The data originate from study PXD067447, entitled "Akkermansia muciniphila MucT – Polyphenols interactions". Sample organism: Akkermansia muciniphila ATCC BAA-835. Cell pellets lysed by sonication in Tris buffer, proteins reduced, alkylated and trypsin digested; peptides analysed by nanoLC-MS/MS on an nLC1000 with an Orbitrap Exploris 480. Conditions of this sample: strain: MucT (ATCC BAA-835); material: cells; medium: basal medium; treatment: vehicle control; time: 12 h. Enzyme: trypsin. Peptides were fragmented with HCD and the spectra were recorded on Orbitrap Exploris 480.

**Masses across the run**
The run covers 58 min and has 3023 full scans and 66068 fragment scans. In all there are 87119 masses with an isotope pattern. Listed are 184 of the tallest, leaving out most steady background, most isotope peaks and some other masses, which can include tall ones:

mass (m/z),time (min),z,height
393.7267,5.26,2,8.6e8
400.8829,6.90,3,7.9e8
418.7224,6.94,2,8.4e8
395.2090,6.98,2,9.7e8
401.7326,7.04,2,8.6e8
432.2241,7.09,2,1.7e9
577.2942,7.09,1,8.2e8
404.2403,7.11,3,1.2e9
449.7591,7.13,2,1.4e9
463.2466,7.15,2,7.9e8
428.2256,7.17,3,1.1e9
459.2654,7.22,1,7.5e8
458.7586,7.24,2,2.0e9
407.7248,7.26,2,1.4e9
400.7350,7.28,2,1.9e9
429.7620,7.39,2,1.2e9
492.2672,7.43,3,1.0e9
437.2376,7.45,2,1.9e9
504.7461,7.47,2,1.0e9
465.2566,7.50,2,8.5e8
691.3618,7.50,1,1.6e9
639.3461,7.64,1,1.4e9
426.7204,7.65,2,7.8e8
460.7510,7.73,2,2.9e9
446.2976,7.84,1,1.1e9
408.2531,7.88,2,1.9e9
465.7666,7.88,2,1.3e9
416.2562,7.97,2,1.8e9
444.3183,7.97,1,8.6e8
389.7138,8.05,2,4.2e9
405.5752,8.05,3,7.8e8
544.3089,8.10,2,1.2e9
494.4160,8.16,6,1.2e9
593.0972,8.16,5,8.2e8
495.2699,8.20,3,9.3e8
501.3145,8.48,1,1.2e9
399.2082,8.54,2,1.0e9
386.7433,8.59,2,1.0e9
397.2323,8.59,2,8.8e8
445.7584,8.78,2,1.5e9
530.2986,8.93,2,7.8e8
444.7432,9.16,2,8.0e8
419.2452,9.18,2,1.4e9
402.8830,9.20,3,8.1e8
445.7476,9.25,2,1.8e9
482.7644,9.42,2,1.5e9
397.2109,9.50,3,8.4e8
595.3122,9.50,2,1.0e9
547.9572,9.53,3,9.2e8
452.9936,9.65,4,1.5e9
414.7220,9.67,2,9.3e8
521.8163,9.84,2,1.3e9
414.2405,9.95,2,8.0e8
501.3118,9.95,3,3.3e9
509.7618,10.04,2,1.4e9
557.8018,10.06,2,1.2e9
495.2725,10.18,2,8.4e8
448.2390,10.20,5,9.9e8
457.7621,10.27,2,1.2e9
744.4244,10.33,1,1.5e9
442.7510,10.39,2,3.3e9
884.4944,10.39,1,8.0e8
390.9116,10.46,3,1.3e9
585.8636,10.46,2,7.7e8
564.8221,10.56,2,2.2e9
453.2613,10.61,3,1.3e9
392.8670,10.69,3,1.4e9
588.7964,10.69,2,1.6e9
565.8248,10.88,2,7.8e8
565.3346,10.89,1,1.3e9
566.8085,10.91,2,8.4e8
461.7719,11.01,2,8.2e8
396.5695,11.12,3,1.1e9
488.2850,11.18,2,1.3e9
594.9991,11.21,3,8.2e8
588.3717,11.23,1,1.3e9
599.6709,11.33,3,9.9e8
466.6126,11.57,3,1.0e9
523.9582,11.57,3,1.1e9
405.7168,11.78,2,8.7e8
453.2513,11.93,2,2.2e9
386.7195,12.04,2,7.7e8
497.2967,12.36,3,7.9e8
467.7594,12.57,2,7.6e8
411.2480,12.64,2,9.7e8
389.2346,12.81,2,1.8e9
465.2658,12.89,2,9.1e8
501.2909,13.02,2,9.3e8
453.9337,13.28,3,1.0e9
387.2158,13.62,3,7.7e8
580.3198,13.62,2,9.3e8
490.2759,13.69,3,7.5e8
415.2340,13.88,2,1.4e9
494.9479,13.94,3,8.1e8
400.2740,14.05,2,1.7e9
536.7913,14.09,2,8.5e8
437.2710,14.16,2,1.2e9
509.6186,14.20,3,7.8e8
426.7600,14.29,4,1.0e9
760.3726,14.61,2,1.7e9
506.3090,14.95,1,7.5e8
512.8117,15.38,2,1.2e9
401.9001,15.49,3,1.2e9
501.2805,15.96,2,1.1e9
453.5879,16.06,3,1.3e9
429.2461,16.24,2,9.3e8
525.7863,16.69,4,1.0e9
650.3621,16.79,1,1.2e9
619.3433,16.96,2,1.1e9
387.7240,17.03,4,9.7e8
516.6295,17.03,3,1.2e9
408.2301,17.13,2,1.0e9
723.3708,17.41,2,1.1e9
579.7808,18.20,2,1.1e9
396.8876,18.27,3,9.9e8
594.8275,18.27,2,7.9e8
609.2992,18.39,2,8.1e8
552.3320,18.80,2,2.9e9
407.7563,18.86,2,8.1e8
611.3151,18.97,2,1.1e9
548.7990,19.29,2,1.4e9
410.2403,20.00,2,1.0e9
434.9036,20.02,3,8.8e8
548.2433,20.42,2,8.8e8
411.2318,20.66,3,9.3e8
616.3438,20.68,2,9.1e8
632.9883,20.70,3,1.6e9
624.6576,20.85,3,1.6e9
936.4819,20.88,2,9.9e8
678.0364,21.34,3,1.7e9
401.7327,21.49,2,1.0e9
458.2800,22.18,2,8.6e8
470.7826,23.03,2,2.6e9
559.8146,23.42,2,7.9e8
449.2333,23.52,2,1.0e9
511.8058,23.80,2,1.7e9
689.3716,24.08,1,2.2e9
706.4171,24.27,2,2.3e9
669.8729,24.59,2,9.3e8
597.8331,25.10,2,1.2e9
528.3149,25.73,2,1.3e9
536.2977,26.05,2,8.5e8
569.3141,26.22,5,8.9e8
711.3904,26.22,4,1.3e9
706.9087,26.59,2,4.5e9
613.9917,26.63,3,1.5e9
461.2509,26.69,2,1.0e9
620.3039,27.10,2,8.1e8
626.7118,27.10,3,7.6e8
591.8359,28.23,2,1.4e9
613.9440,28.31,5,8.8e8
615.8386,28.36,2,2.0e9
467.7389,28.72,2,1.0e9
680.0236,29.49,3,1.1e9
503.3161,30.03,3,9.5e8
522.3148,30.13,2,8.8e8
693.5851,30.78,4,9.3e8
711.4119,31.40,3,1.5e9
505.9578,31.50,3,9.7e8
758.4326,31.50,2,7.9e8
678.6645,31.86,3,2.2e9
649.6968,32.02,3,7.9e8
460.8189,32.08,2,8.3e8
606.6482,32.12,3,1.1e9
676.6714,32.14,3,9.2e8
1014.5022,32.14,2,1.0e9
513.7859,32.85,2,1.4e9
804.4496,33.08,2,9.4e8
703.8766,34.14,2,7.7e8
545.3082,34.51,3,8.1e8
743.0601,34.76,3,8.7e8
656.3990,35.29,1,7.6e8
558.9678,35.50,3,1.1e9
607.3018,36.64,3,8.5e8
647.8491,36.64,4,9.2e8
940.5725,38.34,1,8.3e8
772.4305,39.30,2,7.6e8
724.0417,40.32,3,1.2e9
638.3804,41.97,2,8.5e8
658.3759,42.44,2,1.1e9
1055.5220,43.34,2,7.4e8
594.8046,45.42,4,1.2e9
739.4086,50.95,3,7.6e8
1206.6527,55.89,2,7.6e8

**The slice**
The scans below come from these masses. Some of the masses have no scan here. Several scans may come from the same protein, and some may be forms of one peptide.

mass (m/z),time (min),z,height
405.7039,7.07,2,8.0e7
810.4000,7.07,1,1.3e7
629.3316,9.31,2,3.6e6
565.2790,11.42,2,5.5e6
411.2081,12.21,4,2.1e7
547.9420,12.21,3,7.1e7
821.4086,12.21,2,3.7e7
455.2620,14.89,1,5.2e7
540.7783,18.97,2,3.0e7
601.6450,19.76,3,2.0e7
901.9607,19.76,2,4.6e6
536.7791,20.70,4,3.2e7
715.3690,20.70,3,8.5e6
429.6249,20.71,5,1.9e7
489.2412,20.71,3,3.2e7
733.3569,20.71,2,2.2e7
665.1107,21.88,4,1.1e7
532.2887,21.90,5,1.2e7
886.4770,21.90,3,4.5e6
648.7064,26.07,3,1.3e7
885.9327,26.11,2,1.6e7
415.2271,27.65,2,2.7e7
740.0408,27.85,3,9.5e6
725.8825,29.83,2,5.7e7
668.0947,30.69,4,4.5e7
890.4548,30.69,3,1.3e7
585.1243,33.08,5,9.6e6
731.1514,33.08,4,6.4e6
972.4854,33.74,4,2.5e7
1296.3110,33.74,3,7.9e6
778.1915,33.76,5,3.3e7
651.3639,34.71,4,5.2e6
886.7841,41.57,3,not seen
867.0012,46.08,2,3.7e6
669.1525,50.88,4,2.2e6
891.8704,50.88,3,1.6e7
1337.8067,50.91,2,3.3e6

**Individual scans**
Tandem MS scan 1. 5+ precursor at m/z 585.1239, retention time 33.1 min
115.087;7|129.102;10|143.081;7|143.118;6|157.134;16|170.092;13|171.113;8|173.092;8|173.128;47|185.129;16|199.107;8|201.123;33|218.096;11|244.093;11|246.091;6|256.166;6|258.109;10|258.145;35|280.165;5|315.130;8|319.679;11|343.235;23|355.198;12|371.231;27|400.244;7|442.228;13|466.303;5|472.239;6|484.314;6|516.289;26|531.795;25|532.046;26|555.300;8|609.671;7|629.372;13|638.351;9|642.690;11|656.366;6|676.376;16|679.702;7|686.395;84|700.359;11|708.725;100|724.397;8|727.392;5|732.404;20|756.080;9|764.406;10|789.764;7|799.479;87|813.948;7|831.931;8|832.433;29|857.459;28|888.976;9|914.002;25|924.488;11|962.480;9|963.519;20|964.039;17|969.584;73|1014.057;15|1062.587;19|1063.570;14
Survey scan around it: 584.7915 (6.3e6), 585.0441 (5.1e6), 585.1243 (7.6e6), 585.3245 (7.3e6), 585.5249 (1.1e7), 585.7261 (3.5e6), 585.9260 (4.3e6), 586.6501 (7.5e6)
Proposed sequence: LAAADITAAPTVLSVKGFRFEPAEKYR
Match confidence: secure
Source protein: Glycoside hydrolase family 31 (Amuc_1008, B2UQU9)
Ions assigned: 157.13 [a2]; 185.13 [b2]; 256.17 [b3]; 258.11 [int AAD]; 442.23 [b5]; 609.67 [y15+++]; 638.35 [b7-H2O]; 642.69 [y16+++]; 656.37 [b7]; 676.38 [y17+++]; 700.36 [y11++]; 708.73 [y18+++]; 727.39 [b8]; 732.40 [y19+++]; 756.08 [y20+++]; 764.41 [y12++]; 789.76 [y21+++]; 813.95 [y13++]; 857.46 [y14++]; 914.00 [y15++]; 1014.06 [y17++]; 1062.59 [y18++]
Likely also present: TVGIIGLGNIGR/2 at m/z 585.35, with 201.12 [b2]; 258.15 [b3]; 371.23 [b4]; 484.31 [b5]; 516.29 [y5]; 629.37 [y6]; 686.40 [y7]; 799.48 [y8]; 969.58 [y10]

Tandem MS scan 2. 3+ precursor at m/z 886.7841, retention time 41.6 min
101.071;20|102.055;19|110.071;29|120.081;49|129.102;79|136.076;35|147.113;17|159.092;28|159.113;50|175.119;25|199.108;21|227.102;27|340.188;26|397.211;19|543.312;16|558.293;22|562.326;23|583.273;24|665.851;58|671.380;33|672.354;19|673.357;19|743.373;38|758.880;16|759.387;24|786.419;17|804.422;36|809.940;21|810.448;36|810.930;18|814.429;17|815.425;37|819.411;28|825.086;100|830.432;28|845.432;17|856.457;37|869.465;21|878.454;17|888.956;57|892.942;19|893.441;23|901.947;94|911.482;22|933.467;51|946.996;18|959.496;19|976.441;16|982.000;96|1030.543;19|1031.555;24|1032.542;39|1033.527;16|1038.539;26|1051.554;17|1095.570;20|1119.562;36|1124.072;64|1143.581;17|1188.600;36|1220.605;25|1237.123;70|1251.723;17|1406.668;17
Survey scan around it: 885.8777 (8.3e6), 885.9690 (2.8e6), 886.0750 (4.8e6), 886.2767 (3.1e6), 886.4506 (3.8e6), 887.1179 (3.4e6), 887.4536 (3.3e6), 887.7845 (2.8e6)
Proposed sequence: ANPLEFAIPGIEGETSVENQGSSLAK
Match confidence: probable
Source protein: Glycoside hydrolase family 31 (Amuc_1008, B2UQU9)
Ions assigned: 101.07 [imm(Q)]; 102.06 [imm(E)]; 120.08 [imm(F)]; 129.10 [y1-H2O]; 147.11 [y1]; 340.19 [int PLE]; 397.21 [int PGIE]; 558.29 [int PLEFA]; 562.33 [y6]; 583.27 [int PGIEGE]; 671.38 [int PLEFAI]; 673.36 [y7-NH3]; 743.37 [b7]; 786.42 [y8-H2O]; 804.42 [y8]; 825.09 [y24+++]; 856.46 [b8]; 892.94 [y18-H2O++]; 893.44 [y18-NH3++]; 901.95 [y18++]; 933.47 [y9]; 1032.54 [y10]; 1119.56 [y11]; 1188.60 [y23++]; 1220.61 [y12]; 1237.12 [y24++]; 1406.67 [y14]

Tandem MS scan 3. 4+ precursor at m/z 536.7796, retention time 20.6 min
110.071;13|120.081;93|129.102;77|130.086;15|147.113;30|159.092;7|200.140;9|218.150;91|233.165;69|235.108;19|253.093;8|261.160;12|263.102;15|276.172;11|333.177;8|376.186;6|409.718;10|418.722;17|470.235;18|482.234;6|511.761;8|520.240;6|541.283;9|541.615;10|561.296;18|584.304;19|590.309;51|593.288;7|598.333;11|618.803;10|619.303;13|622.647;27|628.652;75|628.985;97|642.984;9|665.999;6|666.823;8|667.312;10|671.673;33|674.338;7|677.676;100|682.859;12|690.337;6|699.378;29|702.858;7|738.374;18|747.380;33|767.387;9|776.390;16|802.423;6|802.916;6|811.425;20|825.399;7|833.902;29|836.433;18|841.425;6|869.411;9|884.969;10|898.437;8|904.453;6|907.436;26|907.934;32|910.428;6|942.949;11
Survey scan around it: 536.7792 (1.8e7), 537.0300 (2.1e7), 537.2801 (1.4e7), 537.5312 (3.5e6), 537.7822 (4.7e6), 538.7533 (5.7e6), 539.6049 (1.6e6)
Proposed sequence: LFDFKEKDVWHTKHDAK
Match confidence: secure
Source protein: Glycoside hydrolase family 31 (Amuc_1008, B2UQU9)
Ions assigned: 110.07 [imm(H)]; 120.08 [imm(F)]; 129.10 [y1-H2O]; 130.09 [y1-NH3]; 147.11 [y1]; 159.09 [imm(W)]; 200.14 [y2-H2O]; 218.15 [y2]; 233.17 [a2]; 235.11 [int FD-CO]; 253.09 [int HD]; 261.16 [b2]; 263.10 [int FD]; 276.17 [int FK]; 333.18 [y3]; 376.19 [b3]; 409.72 [y7-H2O++]; 418.72 [y7++]; 470.24 [y4]; 482.23 [int TKHD]; 511.76 [y8++]; 520.24 [int DFKE]; 541.28 [y13+++]; 541.62 [y13+++ isotope]; 561.30 [y9++]; 590.31 [y14+++]; 598.33 [y5]; 618.80 [y10++]; 619.30 [y10++ isotope]; 628.65 [y15+++]; 628.99 [y15+++ isotope]; 642.98 [b15+++]; 674.34 [y11-NH3++]; 677.68 [y16+++]; 682.86 [y11++]; 699.38 [y6]; 738.37 [y12-H2O++]; 747.38 [y12++]; 802.42 [y13-H2O++]; 802.92 [y13-NH3++]; 811.43 [y13++]; 836.43 [y7]; 884.97 [y14++]

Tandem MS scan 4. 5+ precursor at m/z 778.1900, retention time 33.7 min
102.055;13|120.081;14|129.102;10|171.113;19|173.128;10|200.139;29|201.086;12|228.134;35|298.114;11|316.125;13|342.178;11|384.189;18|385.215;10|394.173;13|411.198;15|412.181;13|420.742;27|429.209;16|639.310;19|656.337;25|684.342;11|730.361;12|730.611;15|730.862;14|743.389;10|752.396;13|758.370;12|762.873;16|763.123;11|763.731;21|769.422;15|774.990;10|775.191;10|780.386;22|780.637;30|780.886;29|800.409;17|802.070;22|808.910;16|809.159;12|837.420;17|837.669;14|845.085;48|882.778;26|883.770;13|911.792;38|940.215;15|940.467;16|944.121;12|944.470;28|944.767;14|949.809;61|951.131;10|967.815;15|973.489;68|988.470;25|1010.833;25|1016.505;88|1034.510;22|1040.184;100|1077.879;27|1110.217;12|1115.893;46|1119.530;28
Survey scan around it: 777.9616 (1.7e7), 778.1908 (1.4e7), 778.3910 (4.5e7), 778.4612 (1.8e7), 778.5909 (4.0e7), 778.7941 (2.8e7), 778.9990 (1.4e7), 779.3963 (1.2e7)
Proposed sequence: IGGNSINLAEANSLEDFKSRENVYFYDRAPNLNR
Match confidence: probable
Source protein: Glycoside hydrolase family 31 (Amuc_1008, B2UQU9)
Ions assigned: 102.06 [imm(E)]; 120.08 [imm(F)]; 171.11 [b2]; 200.14 [a3]; 201.09 [int AE]; 228.13 [b3]; 316.13 [int GGNS]; 342.18 [b4]; 385.22 [y3-NH3]; 411.20 [b5-H2O]; 412.18 [b5-NH3]; 420.74 [y7++]; 429.21 [b5]; 639.31 [b7-NH3]; 656.34 [b7]; 752.40 [b8-NH3]; 763.73 [y18+++]; 769.42 [b8]; 802.07 [y19+++]; 845.09 [y20+++]; 882.78 [y21+++]; 911.79 [y22+++]; 949.81 [y23+++]; 973.49 [y24+++]; 1016.51 [y25+++]; 1040.18 [y26+++]; 1077.88 [y27+++]; 1115.89 [y28+++]

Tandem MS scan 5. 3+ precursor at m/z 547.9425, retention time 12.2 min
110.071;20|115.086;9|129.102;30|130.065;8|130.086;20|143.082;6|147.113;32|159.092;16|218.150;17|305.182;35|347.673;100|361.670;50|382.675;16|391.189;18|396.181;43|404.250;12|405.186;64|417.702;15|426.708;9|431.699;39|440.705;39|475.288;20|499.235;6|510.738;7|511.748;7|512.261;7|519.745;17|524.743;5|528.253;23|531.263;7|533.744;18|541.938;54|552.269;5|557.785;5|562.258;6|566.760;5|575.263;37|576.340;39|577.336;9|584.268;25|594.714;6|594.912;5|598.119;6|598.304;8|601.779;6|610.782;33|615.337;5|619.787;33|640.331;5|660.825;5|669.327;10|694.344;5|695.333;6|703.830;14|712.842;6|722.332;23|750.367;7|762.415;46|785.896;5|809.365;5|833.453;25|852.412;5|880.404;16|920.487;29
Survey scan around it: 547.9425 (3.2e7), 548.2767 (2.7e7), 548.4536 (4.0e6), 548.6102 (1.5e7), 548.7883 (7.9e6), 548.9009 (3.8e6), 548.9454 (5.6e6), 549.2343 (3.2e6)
Proposed sequence: AANRDGHSAWTAVSAK
Match confidence: secure
Source protein: Glycoside hydrolase family 31 (Amuc_1008, B2UQU9)
Ions assigned: 110.07 [imm(H)]; 115.09 [a2]; 129.10 [y1-H2O]; 130.09 [y1-NH3]; 143.08 [b2]; 147.11 [y1]; 159.09 [imm(W)]; 218.15 [y2]; 305.18 [y3]; 361.67 [b7++]; 396.18 [b8-H2O++]; 404.25 [y4]; 405.19 [b8++]; 431.70 [b9-H2O++]; 440.71 [b9++]; 475.29 [y5]; 524.74 [b10-H2O++]; 528.25 [b5]; 533.74 [b10++]; 541.94 [parent-H2O+++]; 557.79 [y11++]; 575.26 [b11-H2O++]; 576.34 [y6]; 584.27 [b11++]; 610.78 [b12-H2O++]; 619.79 [b12++]; 669.33 [b13++]; 703.83 [b14-H2O++]; 712.84 [b14++]; 722.33 [b7]; 750.37 [y14++]; 762.42 [y7]; 785.90 [y15++]; 809.37 [b8]; 833.45 [y8]; 852.41 [a9]; 880.40 [b9]; 920.49 [y9]

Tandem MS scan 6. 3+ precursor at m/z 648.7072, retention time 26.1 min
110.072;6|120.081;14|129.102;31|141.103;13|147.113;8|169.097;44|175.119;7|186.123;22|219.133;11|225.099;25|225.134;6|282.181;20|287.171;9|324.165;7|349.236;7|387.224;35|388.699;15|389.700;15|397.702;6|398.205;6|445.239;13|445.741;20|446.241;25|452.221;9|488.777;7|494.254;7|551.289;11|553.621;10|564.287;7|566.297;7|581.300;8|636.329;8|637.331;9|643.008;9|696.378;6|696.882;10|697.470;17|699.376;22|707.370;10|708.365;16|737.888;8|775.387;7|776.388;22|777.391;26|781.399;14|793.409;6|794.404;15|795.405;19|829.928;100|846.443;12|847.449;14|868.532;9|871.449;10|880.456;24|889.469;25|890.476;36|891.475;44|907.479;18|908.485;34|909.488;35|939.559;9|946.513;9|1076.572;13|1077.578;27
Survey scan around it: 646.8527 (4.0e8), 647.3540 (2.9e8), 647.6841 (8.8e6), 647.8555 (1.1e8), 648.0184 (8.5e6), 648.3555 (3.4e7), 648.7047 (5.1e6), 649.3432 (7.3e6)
Proposed sequence: GSDFEKKVIAGNPQLLVK with an M+1 precursor
Match confidence: uncertain
Source protein: Glycoside hydrolase family 31 (Amuc_1008, B2UQU9), if the peptide is right
Ions assigned: 120.08 [imm(F)]; 129.10 [y1-H2O]; 147.11 [y1]; 349.24 [y6++]; 446.24 [b8++]; 494.25 [b9-NH3++]; 697.47 [y6]; 868.53 [y8]; 890.48 [b17-NH3++]; 891.48 [b8]; 939.56 [y9]

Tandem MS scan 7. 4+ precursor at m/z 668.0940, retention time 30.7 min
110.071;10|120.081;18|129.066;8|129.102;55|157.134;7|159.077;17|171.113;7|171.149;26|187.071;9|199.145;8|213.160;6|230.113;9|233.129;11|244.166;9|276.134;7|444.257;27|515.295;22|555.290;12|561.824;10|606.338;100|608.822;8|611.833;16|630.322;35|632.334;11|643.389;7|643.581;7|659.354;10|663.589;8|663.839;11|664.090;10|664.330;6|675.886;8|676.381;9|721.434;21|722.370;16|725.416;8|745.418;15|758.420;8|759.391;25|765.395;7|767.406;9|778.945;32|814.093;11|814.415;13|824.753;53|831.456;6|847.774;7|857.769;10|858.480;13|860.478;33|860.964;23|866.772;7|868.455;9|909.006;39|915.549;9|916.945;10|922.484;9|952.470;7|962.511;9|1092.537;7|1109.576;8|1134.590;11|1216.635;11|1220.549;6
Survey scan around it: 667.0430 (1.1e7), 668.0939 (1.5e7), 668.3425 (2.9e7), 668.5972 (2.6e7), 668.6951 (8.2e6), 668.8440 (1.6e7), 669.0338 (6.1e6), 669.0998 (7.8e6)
Proposed sequence: AGTFQWDKNGDVKIFGFKDAPTAR
Match confidence: secure
Source protein: Glycoside hydrolase family 31 (Amuc_1008, B2UQU9)
Ions assigned: 120.08 [imm(F)]; 129.07 [b2]; 230.11 [b3]; 444.26 [y4]; 515.30 [y5]; 555.29 [y10++]; 611.83 [y11++]; 630.32 [y6]; 663.59 [parent-H2O++++]; 663.84 [parent-NH3++++]; 664.09 [parent-NH3++++ isotope]; 675.89 [y12++]; 722.37 [y19+++]; 725.42 [y13++]; 758.42 [y7]; 814.09 [y21+++]; 847.77 [y22+++]; 866.77 [y23+++]; 868.46 [y16++]; 962.51 [y9]; 1092.54 [y10-NH3]; 1109.58 [y10]; 1220.55 [b11]

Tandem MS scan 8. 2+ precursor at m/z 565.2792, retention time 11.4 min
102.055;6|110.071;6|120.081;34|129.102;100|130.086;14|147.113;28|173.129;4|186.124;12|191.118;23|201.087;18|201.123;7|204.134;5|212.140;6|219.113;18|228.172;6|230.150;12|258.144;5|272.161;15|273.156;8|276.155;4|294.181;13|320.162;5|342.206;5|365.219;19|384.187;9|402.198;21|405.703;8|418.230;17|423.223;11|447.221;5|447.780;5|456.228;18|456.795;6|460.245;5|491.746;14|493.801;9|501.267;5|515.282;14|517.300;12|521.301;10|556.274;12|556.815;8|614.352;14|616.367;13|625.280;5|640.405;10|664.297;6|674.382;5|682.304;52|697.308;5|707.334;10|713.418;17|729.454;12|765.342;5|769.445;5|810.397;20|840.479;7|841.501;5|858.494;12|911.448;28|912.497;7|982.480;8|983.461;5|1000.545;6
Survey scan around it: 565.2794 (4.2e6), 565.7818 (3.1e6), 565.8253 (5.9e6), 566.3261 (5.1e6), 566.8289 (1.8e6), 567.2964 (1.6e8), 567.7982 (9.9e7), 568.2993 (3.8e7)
Proposed sequence: FATKGSDFEK
Match confidence: secure
Source protein: Glycoside hydrolase family 31 (Amuc_1008, B2UQU9)
Ions assigned: 102.06 [imm(E)]; 120.08 [imm(F)]; 129.10 [y1-H2O]; 130.09 [y1-NH3]; 147.11 [y1]; 186.12 [int KG]; 191.12 [a2]; 212.14 [int TK-H2O]; 219.11 [b2]; 230.15 [int TK]; 258.14 [y2-H2O]; 276.16 [y2]; 320.16 [b3]; 405.70 [y7++]; 423.22 [y3]; 447.22 [y8-H2O++]; 456.23 [y8++]; 491.75 [y9++]; 556.27 [parent-H2O++]; 625.28 [y5]; 664.30 [y6-H2O]; 682.30 [y6]; 707.33 [b7]; 810.40 [y7]; 911.45 [y8]; 982.48 [y9]; 983.46 [b9]
Likely also present: SGKEIVVKAEA/2 at m/z 565.82, with 273.16 [b3]; 402.20 [b4]; 418.23 [y4]; 515.28 [b5]; 517.30 [y5]; 614.35 [b6]; 616.37 [y6]; 713.42 [b7]; 729.45 [y7]; 858.49 [y8]

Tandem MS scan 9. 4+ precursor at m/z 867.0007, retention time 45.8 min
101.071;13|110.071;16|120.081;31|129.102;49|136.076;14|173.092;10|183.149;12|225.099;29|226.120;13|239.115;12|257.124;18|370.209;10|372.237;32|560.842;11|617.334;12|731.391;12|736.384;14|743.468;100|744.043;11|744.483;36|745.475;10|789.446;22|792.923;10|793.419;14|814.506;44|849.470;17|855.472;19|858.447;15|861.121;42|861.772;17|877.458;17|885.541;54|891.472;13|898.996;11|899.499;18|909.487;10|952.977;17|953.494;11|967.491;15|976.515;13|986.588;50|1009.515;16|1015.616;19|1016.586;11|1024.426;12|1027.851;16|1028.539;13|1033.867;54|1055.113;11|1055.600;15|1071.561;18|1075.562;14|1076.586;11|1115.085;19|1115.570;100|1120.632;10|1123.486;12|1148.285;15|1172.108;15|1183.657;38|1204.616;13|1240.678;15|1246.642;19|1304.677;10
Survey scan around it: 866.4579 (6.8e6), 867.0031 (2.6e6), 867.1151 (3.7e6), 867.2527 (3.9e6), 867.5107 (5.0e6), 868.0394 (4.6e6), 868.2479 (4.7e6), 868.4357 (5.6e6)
Proposed sequence: GSDFEKKVIAGNPQLLVKLAAADITAAPTVLSVK
Match confidence: probable
Source protein: Glycoside hydrolase family 31 (Amuc_1008, B2UQU9)
Ions assigned: 101.07 [imm(Q)]; 120.08 [imm(F)]; 129.10 [y1-H2O]; 173.09 [int TA]; 226.12 [int PQ]; 372.24 [y7++]; 736.38 [b14++]; 743.47 [y7]; 789.45 [b23+++]; 792.92 [b15++]; 793.42 [b15++ isotope]; 814.51 [y8]; 849.47 [b16++]; 885.54 [y9]; 891.47 [b8]; 899.00 [b17++]; 899.50 [b17++ isotope]; 986.59 [y10]; 1055.11 [b20++]; 1115.57 [b11-NH3]; 1183.66 [b23++]; 1246.64 [b12]

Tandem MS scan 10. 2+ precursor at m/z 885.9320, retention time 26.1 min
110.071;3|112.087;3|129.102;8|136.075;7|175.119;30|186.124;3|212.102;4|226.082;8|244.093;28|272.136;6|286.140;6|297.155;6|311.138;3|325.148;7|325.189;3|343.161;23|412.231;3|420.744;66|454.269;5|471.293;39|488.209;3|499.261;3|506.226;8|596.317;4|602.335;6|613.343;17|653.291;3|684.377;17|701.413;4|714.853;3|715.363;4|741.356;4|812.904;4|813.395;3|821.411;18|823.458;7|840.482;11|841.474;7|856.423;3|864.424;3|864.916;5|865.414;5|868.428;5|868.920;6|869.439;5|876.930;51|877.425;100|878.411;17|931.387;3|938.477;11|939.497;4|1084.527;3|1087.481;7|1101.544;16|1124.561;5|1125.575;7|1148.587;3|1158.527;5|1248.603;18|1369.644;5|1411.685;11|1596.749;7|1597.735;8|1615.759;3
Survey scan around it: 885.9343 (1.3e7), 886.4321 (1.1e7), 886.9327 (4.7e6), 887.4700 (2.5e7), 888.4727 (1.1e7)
Proposed sequence: ENVYFYDRAPNLNR
Match confidence: secure
Source protein: Glycoside hydrolase family 31 (Amuc_1008, B2UQU9)
Ions assigned: 112.09 [imm(R-NH3)]; 136.08 [imm(Y)]; 175.12 [y1]; 212.10 [int PN]; 226.08 [b2-H2O]; 244.09 [b2]; 272.14 [y2-NH3]; 311.14 [int YF]; 325.15 [b3-H2O]; 325.19 [int PNL]; 343.16 [b3]; 412.23 [y7-NH3++]; 420.74 [y7++]; 488.21 [b4-H2O]; 499.26 [y4-NH3]; 506.23 [b4]; 596.32 [y5-NH3]; 613.34 [y5]; 653.29 [b5]; 684.38 [y6]; 714.85 [y11++]; 812.90 [y13-NH3++]; 821.41 [y13++]; 823.46 [y7-NH3]; 840.48 [y7]; 876.93 [parent-H2O++]; 877.43 [parent-NH3++]; 931.39 [b7]; 938.48 [y8-NH3]; 1087.48 [b8]; 1101.54 [y9-NH3]; 1158.53 [b9]; 1248.60 [y10-NH3]; 1411.69 [y11-NH3]; 1596.75 [b13]

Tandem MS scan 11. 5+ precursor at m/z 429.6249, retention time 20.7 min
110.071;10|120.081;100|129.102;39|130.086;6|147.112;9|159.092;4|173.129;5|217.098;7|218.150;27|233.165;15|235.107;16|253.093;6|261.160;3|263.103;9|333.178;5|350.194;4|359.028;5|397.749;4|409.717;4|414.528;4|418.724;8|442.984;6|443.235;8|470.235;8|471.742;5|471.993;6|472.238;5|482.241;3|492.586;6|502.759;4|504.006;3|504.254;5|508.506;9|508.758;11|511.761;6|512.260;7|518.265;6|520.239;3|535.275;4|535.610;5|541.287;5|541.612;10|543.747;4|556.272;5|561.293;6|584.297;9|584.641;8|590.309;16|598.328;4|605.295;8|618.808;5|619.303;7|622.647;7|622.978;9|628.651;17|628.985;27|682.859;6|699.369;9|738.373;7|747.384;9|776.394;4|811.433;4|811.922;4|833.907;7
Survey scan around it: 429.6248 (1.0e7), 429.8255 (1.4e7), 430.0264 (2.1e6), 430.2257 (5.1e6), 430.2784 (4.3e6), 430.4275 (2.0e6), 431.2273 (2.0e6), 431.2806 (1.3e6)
Same neutral mass as scan 3, in a different charge state and at about the same time. Shared peaks include that scan's y9++, y10++, y11++, y12++, y13++, y13+++, y14+++ and y15+++.
Proposed sequence: LFDFKEKDVWHTKHDAK
Match confidence: secure
Source protein: Glycoside hydrolase family 31 (Amuc_1008, B2UQU9)
Ions assigned: 110.07 [imm(H)]; 120.08 [imm(F)]; 129.10 [y1-H2O]; 130.09 [y1-NH3]; 147.11 [y1]; 159.09 [imm(W)]; 218.15 [y2]; 233.17 [a2]; 235.11 [int FD-CO]; 253.09 [int HD]; 261.16 [b2]; 263.10 [int FD]; 333.18 [y3]; 350.19 [y6++]; 409.72 [y7-H2O++]; 418.72 [y7++]; 470.24 [y4]; 472.24 [int EKDV]; 502.76 [y8-H2O++]; 511.76 [y8++]; 512.26 [b8++]; 520.24 [int DFKE]; 541.29 [y13+++]; 561.29 [y9++]; 590.31 [y14+++]; 598.33 [y5]; 618.81 [y10++]; 628.65 [y15+++]; 628.99 [y15+++ isotope]; 682.86 [y11++]; 699.37 [y6]; 738.37 [y12-H2O++]; 747.38 [y12++]; 811.43 [y13++]

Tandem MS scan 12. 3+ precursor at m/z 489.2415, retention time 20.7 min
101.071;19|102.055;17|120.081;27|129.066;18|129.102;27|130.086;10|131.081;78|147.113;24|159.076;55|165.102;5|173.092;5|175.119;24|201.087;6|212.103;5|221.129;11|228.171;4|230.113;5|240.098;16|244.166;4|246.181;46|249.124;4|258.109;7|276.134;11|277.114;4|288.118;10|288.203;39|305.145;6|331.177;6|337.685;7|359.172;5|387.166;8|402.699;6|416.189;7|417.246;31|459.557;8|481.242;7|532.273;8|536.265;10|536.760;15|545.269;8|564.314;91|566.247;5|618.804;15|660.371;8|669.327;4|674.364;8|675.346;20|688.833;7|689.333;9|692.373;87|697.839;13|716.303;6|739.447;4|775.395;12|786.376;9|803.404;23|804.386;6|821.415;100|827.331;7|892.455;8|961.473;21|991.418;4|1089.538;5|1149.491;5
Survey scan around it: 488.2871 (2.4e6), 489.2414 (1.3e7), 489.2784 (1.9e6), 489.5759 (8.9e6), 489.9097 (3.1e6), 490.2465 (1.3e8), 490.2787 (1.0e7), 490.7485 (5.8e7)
Proposed sequence: AGTFQWDKNGDVK
Match confidence: secure
Source protein: Glycoside hydrolase family 31 (Amuc_1008, B2UQU9)
Ions assigned: 101.07 [a2]; 120.08 [imm(F)]; 129.07 [b2]; 129.10 [y1-H2O]; 130.09 [y1-NH3]; 147.11 [y1]; 212.10 [b3-H2O]; 228.17 [y2-H2O]; 230.11 [b3]; 246.18 [y2]; 359.17 [b4-H2O]; 481.24 [y8++]; 532.27 [y5]; 536.27 [y9-H2O++]; 536.76 [y9-NH3++]; 545.27 [y9++]; 618.80 [y10++]; 660.37 [y6]; 669.33 [y11++]; 688.83 [y12-H2O++]; 689.33 [y12-H2O++ isotope]; 697.84 [y12++]; 775.40 [y7]; 961.47 [y8]; 1089.54 [y9]

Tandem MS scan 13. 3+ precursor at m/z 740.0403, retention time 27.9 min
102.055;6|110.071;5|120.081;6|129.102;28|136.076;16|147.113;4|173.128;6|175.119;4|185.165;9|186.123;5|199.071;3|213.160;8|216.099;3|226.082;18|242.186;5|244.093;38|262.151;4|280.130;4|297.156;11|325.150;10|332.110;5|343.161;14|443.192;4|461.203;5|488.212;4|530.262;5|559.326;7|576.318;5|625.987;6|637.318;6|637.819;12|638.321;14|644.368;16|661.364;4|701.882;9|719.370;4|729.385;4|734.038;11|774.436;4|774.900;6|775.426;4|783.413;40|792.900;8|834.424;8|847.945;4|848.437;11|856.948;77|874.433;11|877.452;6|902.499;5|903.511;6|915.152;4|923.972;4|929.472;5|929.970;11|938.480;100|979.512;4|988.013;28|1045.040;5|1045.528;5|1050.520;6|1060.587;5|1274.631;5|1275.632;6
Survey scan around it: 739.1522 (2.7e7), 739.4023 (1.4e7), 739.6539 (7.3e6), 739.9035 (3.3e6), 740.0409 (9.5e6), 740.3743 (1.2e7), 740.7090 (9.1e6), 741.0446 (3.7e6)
Against scan 10, the neutral mass is about 447.25 Da heavier. Recurring here: scan 10's b2 and b3. Moved by the same mass, divided by the ion's charge: scan 10's y5 to 1060.59 (y9 here), y7++ to 644.37 (y11++ here), y11++ to 938.48 (y15++ here), y13++ to 1045.04 (y17++ here).
Proposed sequence: ENVYFYDRAPNLNRFATK
Match confidence: secure
Source protein: Glycoside hydrolase family 31 (Amuc_1008, B2UQU9)
Ions assigned: 102.06 [a1]; 120.08 [imm(F)]; 129.10 [y1-H2O]; 136.08 [imm(Y)]; 147.11 [y1]; 216.10 [a2]; 226.08 [b2-H2O]; 244.09 [b2]; 325.15 [b3-H2O]; 343.16 [b3]; 488.21 [b4-H2O]; 625.99 [y15+++]; 644.37 [y11++]; 701.88 [y12++]; 734.04 [parent-H2O+++]; 774.90 [y13-NH3++]; 783.41 [y13++]; 847.95 [y14-H2O++]; 848.44 [y14-NH3++]; 856.95 [y14++]; 929.47 [y15-H2O++]; 929.97 [y15-NH3++]; 938.48 [y15++]; 988.01 [y16++]; 1045.04 [y17++]; 1060.59 [y9]

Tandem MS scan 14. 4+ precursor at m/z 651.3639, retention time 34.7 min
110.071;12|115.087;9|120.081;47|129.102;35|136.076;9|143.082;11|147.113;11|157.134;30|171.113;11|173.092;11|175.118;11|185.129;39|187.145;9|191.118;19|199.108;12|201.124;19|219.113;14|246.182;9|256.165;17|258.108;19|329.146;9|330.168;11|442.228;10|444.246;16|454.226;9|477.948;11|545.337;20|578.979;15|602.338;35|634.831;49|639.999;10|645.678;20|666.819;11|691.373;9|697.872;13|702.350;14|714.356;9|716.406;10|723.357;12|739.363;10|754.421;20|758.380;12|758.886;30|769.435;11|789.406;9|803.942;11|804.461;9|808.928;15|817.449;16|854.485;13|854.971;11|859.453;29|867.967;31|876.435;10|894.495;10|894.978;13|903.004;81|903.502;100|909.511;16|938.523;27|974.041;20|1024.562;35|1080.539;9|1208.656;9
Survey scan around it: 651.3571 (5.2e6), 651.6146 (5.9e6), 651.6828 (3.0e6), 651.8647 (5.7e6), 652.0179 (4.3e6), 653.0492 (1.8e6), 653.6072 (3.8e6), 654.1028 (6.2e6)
Compared with scan 1, the neutral mass is about 319.16 Da lighter. Shared peaks include scan 1's b2, b3 and b5. Moved by the same mass, divided by the ion's charge: scan 1's y14++ to 697.87 (y12++ here), y15++ to 754.42 (y13++ here), y17++ to 854.49 (y15++ here), y18++ to 903.00 (y16++ here), y18+++ to 602.34 (y16+++ here).
Proposed sequence: LAAADITAAPTVLSVKGFRFEPAEK
Match confidence: secure
Source protein: Glycoside hydrolase family 31 (Amuc_1008, B2UQU9)
Ions assigned: 115.09 [int AA-CO]; 120.08 [imm(F)]; 129.10 [y1-H2O]; 143.08 [int AA]; 147.11 [y1]; 157.13 [a2]; 171.11 [int PT-CO]; 173.09 [int TA]; 185.13 [b2]; 199.11 [int PT]; 201.12 [int TV]; 256.17 [b3]; 258.11 [int AAD]; 329.15 [int AAAD]; 330.17 [y3-NH3]; 442.23 [b5]; 444.25 [y4]; 602.34 [y16+++]; 697.87 [y12++]; 702.35 [y6-H2O]; 754.42 [y13++]; 803.94 [y14++]; 854.49 [y15++]; 894.50 [y16-NH3++]; 903.00 [y16++]; 903.50 [y16++ isotope]; 938.52 [y17++]; 974.04 [y18++]; 1024.56 [y19++]; 1080.54 [y9]; 1208.66 [y10]

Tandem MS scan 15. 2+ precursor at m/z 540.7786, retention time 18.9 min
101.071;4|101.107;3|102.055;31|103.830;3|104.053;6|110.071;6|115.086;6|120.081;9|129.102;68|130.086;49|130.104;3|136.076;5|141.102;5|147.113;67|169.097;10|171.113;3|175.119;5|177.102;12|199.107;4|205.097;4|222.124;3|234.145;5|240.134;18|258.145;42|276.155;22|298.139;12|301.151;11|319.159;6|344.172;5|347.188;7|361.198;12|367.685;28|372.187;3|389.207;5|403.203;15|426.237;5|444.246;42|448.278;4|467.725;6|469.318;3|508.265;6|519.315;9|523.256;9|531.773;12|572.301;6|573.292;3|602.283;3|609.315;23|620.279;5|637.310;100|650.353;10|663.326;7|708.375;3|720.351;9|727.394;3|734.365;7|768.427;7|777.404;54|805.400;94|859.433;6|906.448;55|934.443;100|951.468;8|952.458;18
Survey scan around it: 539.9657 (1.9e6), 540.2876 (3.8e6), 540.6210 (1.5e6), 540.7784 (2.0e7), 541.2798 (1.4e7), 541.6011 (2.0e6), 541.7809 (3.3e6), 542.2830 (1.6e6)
Proposed sequence: GFRFEPAEK
Match confidence: secure
Source protein: Glycoside hydrolase family 31 (Amuc_1008, B2UQU9)
Ions assigned: 101.11 [imm(K)]; 102.06 [imm(E)]; 120.08 [imm(F)]; 129.10 [y1-H2O]; 130.09 [y1-NH3]; 130.10 [y1-H2O isotope]; 141.10 [int PA-CO]; 147.11 [y1]; 169.10 [int PA]; 177.10 [a2]; 205.10 [b2]; 258.15 [y2-H2O]; 276.16 [y2]; 298.14 [int EPA]; 319.16 [b5++]; 344.17 [b3-NH3]; 361.20 [b3]; 367.69 [b6++]; 403.20 [b7++]; 426.24 [y4-H2O]; 444.25 [y4]; 467.73 [b8++]; 508.27 [b4]; 531.77 [parent-H2O++]; 573.29 [y5]; 609.32 [a5]; 620.28 [b5-NH3]; 637.31 [b5]; 720.35 [y6]; 734.37 [b6]; 777.40 [a7]; 805.40 [b7]; 859.43 [y7-NH3]; 906.45 [a8]; 934.44 [b8]

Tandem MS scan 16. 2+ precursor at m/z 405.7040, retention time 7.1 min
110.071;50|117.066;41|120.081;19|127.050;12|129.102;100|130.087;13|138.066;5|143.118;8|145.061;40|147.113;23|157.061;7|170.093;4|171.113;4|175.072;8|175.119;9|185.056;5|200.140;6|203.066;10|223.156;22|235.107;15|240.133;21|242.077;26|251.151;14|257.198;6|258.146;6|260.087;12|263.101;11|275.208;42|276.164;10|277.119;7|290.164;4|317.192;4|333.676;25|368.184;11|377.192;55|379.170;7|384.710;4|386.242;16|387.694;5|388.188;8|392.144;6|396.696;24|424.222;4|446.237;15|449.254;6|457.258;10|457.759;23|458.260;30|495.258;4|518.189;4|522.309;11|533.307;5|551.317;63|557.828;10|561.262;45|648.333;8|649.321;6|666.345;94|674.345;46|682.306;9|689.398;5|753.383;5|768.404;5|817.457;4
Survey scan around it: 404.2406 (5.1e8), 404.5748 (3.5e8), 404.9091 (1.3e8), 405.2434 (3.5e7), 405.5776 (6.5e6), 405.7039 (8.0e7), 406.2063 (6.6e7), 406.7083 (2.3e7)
Proposed sequence: GSDFEKK
Match confidence: secure
Source protein: Glycoside hydrolase family 31 (Amuc_1008, B2UQU9)
Ions assigned: 117.07 [a2]; 120.08 [imm(F)]; 127.05 [b2-H2O]; 129.10 [y1-H2O]; 130.09 [y1-NH3]; 145.06 [b2]; 147.11 [y1]; 175.07 [int SD-CO]; 185.06 [int SD-H2O]; 203.07 [int SD]; 235.11 [int DF-CO]; 240.13 [int EK-H2O]; 242.08 [b3-H2O]; 257.20 [y2-H2O]; 258.15 [int EK]; 260.09 [b3]; 263.10 [int DF]; 275.21 [y2]; 276.16 [y4++]; 277.12 [int FE]; 333.68 [y5++]; 368.18 [y6-H2O++]; 377.19 [y6++]; 386.24 [y3-H2O]; 392.14 [int DFE]; 396.70 [parent-H2O++]; 518.19 [b5-H2O]; 533.31 [y4-H2O]; 551.32 [y4]; 648.33 [y5-H2O]; 649.32 [y5-NH3]; 666.35 [y5]; 753.38 [y6]

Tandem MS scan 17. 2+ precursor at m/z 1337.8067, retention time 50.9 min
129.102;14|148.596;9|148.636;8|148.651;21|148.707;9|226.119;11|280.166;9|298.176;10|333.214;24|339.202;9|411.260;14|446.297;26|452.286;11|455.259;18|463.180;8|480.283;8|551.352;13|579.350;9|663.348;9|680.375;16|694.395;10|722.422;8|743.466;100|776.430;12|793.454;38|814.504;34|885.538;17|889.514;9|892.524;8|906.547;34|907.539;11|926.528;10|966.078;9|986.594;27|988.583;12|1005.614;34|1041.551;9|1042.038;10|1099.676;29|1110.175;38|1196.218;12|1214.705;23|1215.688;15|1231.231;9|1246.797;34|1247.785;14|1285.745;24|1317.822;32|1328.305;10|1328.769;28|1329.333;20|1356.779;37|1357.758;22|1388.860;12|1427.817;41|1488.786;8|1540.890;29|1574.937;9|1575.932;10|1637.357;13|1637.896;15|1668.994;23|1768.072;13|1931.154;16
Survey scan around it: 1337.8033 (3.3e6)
Proposed sequence: VIAGNPQLLVKLAAADITAAPTVLSVK with an M+1 precursor
Match confidence: secure
Source protein: Glycoside hydrolase family 31 (Amuc_1008, B2UQU9)
Ions assigned: 129.10 [y1-H2O]; 226.12 [int PQ]; 280.17 [int PTV-H2O]; 298.18 [int PTV]; 333.21 [y3]; 339.20 [int PQL]; 411.26 [int PTVL]; 446.30 [y4]; 452.29 [int PQLL]; 455.26 [b5]; 663.35 [b7-NH3]; 680.38 [b7]; 743.47 [y7]; 776.43 [b8-NH3]; 793.45 [b8]; 814.50 [y8]; 885.54 [y9]; 889.51 [b9-NH3]; 906.55 [b9]; 966.08 [b20++]; 986.59 [y10]; 988.58 [b10-NH3]; 1005.61 [b10]; 1099.68 [y11]; 1110.18 [y22++]; 1214.71 [y12]; 1231.23 [y25++]; 1246.80 [b12]; 1285.75 [y13]; 1317.82 [b13]; 1328.31 [parent-H2O++]; 1328.77 [parent-NH3++]; 1356.78 [y14]; 1388.86 [b14]; 1427.82 [y15]; 1540.89 [y16]; 1574.94 [b16]; 1575.93 [b16 isotope]; 1668.99 [y17]; 1768.07 [y18]; 1931.15 [b20]

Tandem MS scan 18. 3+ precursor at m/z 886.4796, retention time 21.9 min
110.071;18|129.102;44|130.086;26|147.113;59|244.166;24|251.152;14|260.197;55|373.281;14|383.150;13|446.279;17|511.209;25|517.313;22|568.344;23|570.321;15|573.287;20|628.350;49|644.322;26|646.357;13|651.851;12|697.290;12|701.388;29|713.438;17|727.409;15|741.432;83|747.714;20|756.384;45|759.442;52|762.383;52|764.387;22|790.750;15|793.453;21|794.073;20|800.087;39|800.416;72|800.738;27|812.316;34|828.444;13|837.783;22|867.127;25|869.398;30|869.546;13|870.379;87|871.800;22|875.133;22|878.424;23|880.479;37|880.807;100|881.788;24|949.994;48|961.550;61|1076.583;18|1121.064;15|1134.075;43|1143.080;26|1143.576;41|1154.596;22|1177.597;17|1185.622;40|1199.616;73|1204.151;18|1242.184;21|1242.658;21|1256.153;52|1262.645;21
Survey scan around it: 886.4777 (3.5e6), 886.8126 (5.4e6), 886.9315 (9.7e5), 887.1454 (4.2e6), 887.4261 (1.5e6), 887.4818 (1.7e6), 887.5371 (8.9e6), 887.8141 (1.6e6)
Proposed sequence: TINRLEKFHYVPREDGGNGTLLK
Match confidence: probable
Source protein: Glycoside hydrolase family 31 (Amuc_1008, B2UQU9)
Ions assigned: 110.07 [imm(H)]; 129.10 [y1-H2O]; 130.09 [y1-NH3]; 147.11 [y1]; 260.20 [y2]; 373.28 [y3]; 570.32 [b9++]; 651.85 [b10++]; 701.39 [b11++]; 727.41 [b6]; 741.43 [y8-H2O]; 759.44 [y8]; 880.48 [parent-H2O+++]; 880.81 [parent-NH3+++]; 949.99 [b15++]; 1134.08 [b20-H2O++]; 1143.08 [b20++]; 1143.58 [b20++ isotope]; 1199.62 [b21++]; 1256.15 [b22++]

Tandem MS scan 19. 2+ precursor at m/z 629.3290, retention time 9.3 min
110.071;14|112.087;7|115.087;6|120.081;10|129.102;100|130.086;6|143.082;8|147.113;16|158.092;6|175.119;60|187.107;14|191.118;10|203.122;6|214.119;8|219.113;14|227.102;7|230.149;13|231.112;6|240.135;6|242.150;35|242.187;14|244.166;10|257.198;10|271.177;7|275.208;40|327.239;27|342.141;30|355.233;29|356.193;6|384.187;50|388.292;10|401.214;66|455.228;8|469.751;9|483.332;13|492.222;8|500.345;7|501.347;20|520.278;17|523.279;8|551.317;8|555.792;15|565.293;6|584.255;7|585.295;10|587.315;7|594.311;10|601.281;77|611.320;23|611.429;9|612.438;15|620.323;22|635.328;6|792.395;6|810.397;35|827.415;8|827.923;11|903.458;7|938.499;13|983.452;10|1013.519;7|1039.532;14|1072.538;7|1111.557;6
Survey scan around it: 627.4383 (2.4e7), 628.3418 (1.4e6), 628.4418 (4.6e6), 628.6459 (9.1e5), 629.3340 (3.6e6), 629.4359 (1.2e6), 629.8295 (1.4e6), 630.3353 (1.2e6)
Compared with scan 8, this peptide measures about 128.10 Da heavier. The peaks in common include that scan's b2, b9 and y1. Moved by the same mass, divided by the ion's charge: scan 8's y3 to 551.32 (y4 here), y6 to 810.40 (y7 here), y7 to 938.50 (y8 here), y7++ to 469.75 (y8++ here), y8 to 1039.53 (y9 here).
Proposed sequence: FATKGSDFEKK
Match confidence: secure
Source protein: Glycoside hydrolase family 31 (Amuc_1008, B2UQU9)
Ions assigned: 120.08 [imm(F)]; 129.10 [y1-H2O]; 130.09 [y1-NH3]; 147.11 [y1]; 191.12 [a2]; 219.11 [b2]; 257.20 [y2-H2O]; 275.21 [y2]; 469.75 [y8++]; 492.22 [b9++]; 520.28 [y9++]; 551.32 [y4]; 555.79 [y10++]; 620.32 [parent-H2O++]; 792.40 [y7-H2O]; 810.40 [y7]; 938.50 [y8]; 983.45 [b9]; 1039.53 [y9]; 1111.56 [b10]

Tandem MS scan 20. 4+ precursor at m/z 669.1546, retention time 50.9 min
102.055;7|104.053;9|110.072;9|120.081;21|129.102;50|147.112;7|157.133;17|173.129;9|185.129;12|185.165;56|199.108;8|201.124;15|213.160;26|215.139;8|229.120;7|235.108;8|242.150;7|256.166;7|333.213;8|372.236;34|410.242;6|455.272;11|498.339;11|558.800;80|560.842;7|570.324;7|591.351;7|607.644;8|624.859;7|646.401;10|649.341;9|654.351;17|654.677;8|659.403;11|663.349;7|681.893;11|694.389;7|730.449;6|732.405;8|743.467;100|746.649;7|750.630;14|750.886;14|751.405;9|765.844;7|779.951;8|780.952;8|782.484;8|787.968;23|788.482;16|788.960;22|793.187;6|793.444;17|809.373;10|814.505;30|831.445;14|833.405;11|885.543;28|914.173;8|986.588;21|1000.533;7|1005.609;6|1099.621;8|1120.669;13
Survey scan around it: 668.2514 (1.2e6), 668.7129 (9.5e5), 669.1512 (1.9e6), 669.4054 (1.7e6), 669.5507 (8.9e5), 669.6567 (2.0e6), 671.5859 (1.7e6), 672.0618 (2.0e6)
Compared with scan 9, this peptide measures about 791.38 Da lighter. Shared peaks include that scan's y7, y7++, y8, y9 and y10. Moved by the same mass, divided by the ion's charge: that scan's b23++ to 787.97 (b16++ here).
Proposed sequence: VIAGNPQLLVKLAAADITAAPTVLSVK
Match confidence: probable
Source protein: Glycoside hydrolase family 31 (Amuc_1008, B2UQU9)
Ions assigned: 129.10 [y1-H2O]; 147.11 [y1]; 185.17 [a2]; 213.16 [b2]; 215.14 [y4-NH3++]; 242.15 [int IAG]; 256.17 [int LAA]; 333.21 [y3]; 372.24 [y7++]; 663.35 [b7-NH3]; 730.45 [b15++]; 743.47 [y7]; 787.97 [b16++]; 814.51 [y8]; 885.54 [y9]; 986.59 [y10]; 1005.61 [b10]

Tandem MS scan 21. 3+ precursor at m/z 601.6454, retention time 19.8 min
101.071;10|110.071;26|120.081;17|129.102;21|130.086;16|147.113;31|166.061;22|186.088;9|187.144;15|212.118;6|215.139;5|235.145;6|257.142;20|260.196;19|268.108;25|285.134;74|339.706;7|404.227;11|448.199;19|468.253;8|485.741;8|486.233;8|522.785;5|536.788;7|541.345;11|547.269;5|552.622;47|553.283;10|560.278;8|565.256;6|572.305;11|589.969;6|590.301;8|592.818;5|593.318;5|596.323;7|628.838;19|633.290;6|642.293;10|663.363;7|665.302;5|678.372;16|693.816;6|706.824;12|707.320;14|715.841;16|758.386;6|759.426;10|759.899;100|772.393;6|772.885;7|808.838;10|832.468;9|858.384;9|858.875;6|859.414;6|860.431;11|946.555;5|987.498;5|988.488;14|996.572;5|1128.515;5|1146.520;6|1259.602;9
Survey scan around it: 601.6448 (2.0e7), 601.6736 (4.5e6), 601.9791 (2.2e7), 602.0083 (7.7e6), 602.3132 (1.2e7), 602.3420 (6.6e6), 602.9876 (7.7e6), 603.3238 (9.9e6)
Compared with scan 18, this peptide measures about 854.50 Da lighter. Recurring here: that scan's y1, y2 and y8.
Proposed sequence: FHYVPREDGGNGTLLK
Match confidence: secure
Source protein: Glycoside hydrolase family 31 (Amuc_1008, B2UQU9)
Ions assigned: 110.07 [imm(H)]; 120.08 [imm(F)]; 129.10 [y1-H2O]; 130.09 [y1-NH3]; 147.11 [y1]; 187.14 [y3++]; 215.14 [int TL]; 257.14 [a2]; 260.20 [y2]; 285.13 [b2]; 448.20 [b3]; 547.27 [b4]; 552.62 [y15+++]; 628.84 [y12++]; 665.30 [b12++]; 678.37 [y13++]; 706.82 [b13-H2O++]; 707.32 [b13-NH3++]; 759.43 [y8]; 759.90 [y14++]

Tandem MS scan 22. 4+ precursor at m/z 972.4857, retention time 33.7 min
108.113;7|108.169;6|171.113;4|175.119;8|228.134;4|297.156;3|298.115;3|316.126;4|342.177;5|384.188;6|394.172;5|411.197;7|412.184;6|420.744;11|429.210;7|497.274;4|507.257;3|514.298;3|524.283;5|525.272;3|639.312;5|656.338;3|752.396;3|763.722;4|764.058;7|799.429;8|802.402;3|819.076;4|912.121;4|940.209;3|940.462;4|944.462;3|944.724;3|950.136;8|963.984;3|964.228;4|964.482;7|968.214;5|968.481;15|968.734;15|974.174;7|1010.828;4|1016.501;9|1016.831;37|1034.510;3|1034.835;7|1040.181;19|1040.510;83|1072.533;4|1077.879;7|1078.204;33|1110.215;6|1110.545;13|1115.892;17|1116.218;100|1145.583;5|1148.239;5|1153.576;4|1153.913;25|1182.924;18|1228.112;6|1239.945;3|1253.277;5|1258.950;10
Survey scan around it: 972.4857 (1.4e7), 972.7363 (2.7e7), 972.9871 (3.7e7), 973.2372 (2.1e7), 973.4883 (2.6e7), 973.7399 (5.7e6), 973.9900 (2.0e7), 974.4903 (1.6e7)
Same neutral mass as scan 4, in a different charge state and at about the same time. Recurring here: scan 4's b2, b3, b4, b5, b7, y7++, y18+++ and y26+++.
Proposed sequence: IGGNSINLAEANSLEDFKSRENVYFYDRAPNLNR
Match confidence: probable
Source protein: Glycoside hydrolase family 31 (Amuc_1008, B2UQU9)
Ions assigned: 171.11 [b2]; 175.12 [y1]; 228.13 [b3]; 316.13 [int GGNS]; 342.18 [b4]; 411.20 [b5-H2O]; 412.18 [b5-NH3]; 420.74 [y7++]; 429.21 [b5]; 524.28 [b6-H2O]; 525.27 [b6-NH3]; 639.31 [b7-NH3]; 656.34 [b7]; 752.40 [b8-NH3]; 763.72 [y18+++]; 764.06 [y18+++ isotope]; 963.98 [y15++]; 964.48 [y15++ isotope]; 1040.18 [y26+++]; 1153.58 [y29+++]

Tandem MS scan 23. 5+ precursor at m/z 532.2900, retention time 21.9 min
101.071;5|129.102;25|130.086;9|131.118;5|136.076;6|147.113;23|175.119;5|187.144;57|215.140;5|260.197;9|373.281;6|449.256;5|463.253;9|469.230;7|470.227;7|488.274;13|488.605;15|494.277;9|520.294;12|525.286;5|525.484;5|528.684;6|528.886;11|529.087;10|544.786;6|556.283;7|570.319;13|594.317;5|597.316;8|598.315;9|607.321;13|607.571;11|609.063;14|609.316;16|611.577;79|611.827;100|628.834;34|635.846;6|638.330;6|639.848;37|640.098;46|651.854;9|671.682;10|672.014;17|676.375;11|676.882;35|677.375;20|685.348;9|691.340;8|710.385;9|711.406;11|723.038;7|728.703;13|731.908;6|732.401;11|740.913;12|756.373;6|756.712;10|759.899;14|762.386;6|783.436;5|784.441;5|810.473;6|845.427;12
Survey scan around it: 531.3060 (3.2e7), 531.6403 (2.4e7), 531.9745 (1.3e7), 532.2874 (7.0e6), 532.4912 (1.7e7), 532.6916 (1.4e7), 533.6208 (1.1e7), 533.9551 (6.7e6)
Same neutral mass as scan 18, in a different charge state and at about the same time. Recurring here: that scan's b9++, b10++, y1, y2 and y3.
Proposed sequence: TINRLEKFHYVPREDGGNGTLLK
Match confidence: probable
Source protein: Glycoside hydrolase family 31 (Amuc_1008, B2UQU9)
Ions assigned: 129.10 [y1-H2O]; 130.09 [y1-NH3]; 136.08 [imm(Y)]; 147.11 [y1]; 187.14 [y3++]; 215.14 [b2]; 260.20 [y2]; 373.28 [y3]; 528.68 [parent-H2O^5]; 528.89 [parent-NH3^5]; 529.09 [parent-NH3^5 isotope]; 570.32 [b9++]; 628.83 [y12++]; 651.85 [b10++]; 671.68 [b17+++]; 672.01 [b17+++ isotope]; 710.39 [b6-NH3]; 728.70 [b19+++]; 740.91 [b12-H2O++]; 759.90 [y14++]; 762.39 [b20+++]

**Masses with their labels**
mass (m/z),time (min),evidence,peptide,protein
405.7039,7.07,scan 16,GSDFEKK,Glycoside hydrolase family 31 (B2UQU9)
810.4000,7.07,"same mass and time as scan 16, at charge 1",GSDFEKK,Glycoside hydrolase family 31 (B2UQU9)
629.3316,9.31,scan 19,FATKGSDFEKK,Glycoside hydrolase family 31 (B2UQU9)
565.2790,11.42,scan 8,FATKGSDFEK,Glycoside hydrolase family 31 (B2UQU9)
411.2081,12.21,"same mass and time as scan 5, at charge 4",AANRDGHSAWTAVSAK,Glycoside hydrolase family 31 (B2UQU9)
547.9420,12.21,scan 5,AANRDGHSAWTAVSAK,Glycoside hydrolase family 31 (B2UQU9)
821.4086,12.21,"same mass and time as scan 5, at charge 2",AANRDGHSAWTAVSAK,Glycoside hydrolase family 31 (B2UQU9)
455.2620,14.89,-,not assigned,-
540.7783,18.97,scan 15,GFRFEPAEK,Glycoside hydrolase family 31 (B2UQU9)
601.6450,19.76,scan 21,FHYVPREDGGNGTLLK,Glycoside hydrolase family 31 (B2UQU9)
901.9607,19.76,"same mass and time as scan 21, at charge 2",FHYVPREDGGNGTLLK,Glycoside hydrolase family 31 (B2UQU9)
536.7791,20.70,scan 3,LFDFKEKDVWHTKHDAK,Glycoside hydrolase family 31 (B2UQU9)
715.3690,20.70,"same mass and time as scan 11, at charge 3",LFDFKEKDVWHTKHDAK,Glycoside hydrolase family 31 (B2UQU9)
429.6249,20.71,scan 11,LFDFKEKDVWHTKHDAK,Glycoside hydrolase family 31 (B2UQU9)
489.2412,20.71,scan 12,AGTFQWDKNGDVK,Glycoside hydrolase family 31 (B2UQU9)
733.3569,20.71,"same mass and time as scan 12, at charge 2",AGTFQWDKNGDVK,Glycoside hydrolase family 31 (B2UQU9)
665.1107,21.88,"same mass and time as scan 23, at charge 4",TINRLEKFHYVPREDGGNGTLLK,Glycoside hydrolase family 31 (B2UQU9)
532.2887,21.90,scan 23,TINRLEKFHYVPREDGGNGTLLK,Glycoside hydrolase family 31 (B2UQU9)
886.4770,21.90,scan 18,TINRLEKFHYVPREDGGNGTLLK,Glycoside hydrolase family 31 (B2UQU9)
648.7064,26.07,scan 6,GSDFEKKVIAGNPQLLVK with an M+1 precursor (uncertain),"Glycoside hydrolase family 31 (B2UQU9), if the peptide is right"
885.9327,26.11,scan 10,ENVYFYDRAPNLNR,Glycoside hydrolase family 31 (B2UQU9)
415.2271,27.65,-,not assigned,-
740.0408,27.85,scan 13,ENVYFYDRAPNLNRFATK,Glycoside hydrolase family 31 (B2UQU9)
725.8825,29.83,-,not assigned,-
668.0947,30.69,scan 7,AGTFQWDKNGDVKIFGFKDAPTAR,Glycoside hydrolase family 31 (B2UQU9)
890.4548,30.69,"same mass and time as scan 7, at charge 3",AGTFQWDKNGDVKIFGFKDAPTAR,Glycoside hydrolase family 31 (B2UQU9)
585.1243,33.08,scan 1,LAAADITAAPTVLSVKGFRFEPAEKYR,Glycoside hydrolase family 31 (B2UQU9)
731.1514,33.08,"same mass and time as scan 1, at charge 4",LAAADITAAPTVLSVKGFRFEPAEKYR,Glycoside hydrolase family 31 (B2UQU9)
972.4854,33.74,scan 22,IGGNSINLAEANSLEDFKSRENVYFYDRAPNLNR,Glycoside hydrolase family 31 (B2UQU9)
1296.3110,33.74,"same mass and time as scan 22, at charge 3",IGGNSINLAEANSLEDFKSRENVYFYDRAPNLNR,Glycoside hydrolase family 31 (B2UQU9)
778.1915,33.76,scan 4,IGGNSINLAEANSLEDFKSRENVYFYDRAPNLNR,Glycoside hydrolase family 31 (B2UQU9)
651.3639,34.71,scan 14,LAAADITAAPTVLSVKGFRFEPAEK,Glycoside hydrolase family 31 (B2UQU9)
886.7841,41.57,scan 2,ANPLEFAIPGIEGETSVENQGSSLAK,Glycoside hydrolase family 31 (B2UQU9)
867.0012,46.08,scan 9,GSDFEKKVIAGNPQLLVKLAAADITAAPTVLSVK,Glycoside hydrolase family 31 (B2UQU9)
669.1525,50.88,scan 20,VIAGNPQLLVKLAAADITAAPTVLSVK,Glycoside hydrolase family 31 (B2UQU9)
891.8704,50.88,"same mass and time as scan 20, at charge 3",VIAGNPQLLVKLAAADITAAPTVLSVK,Glycoside hydrolase family 31 (B2UQU9)
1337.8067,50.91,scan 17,VIAGNPQLLVKLAAADITAAPTVLSVK with an M+1 precursor,Glycoside hydrolase family 31 (B2UQU9)

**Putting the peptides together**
- Scans 1, 2, 3, 4, 5, 7, 8, 9, 10, 11, 12, 13, 14, 15, 16, 17, 18, 19, 20, 21, 22 and 23: 18 peptides of Glycoside hydrolase family 31 (Amuc_1008, B2UQU9). These scans cover residues 772-854, 925-940, 943-985, 997-1019 and 1034-1057 of its 1311 residues. Scan 6 may belong here too.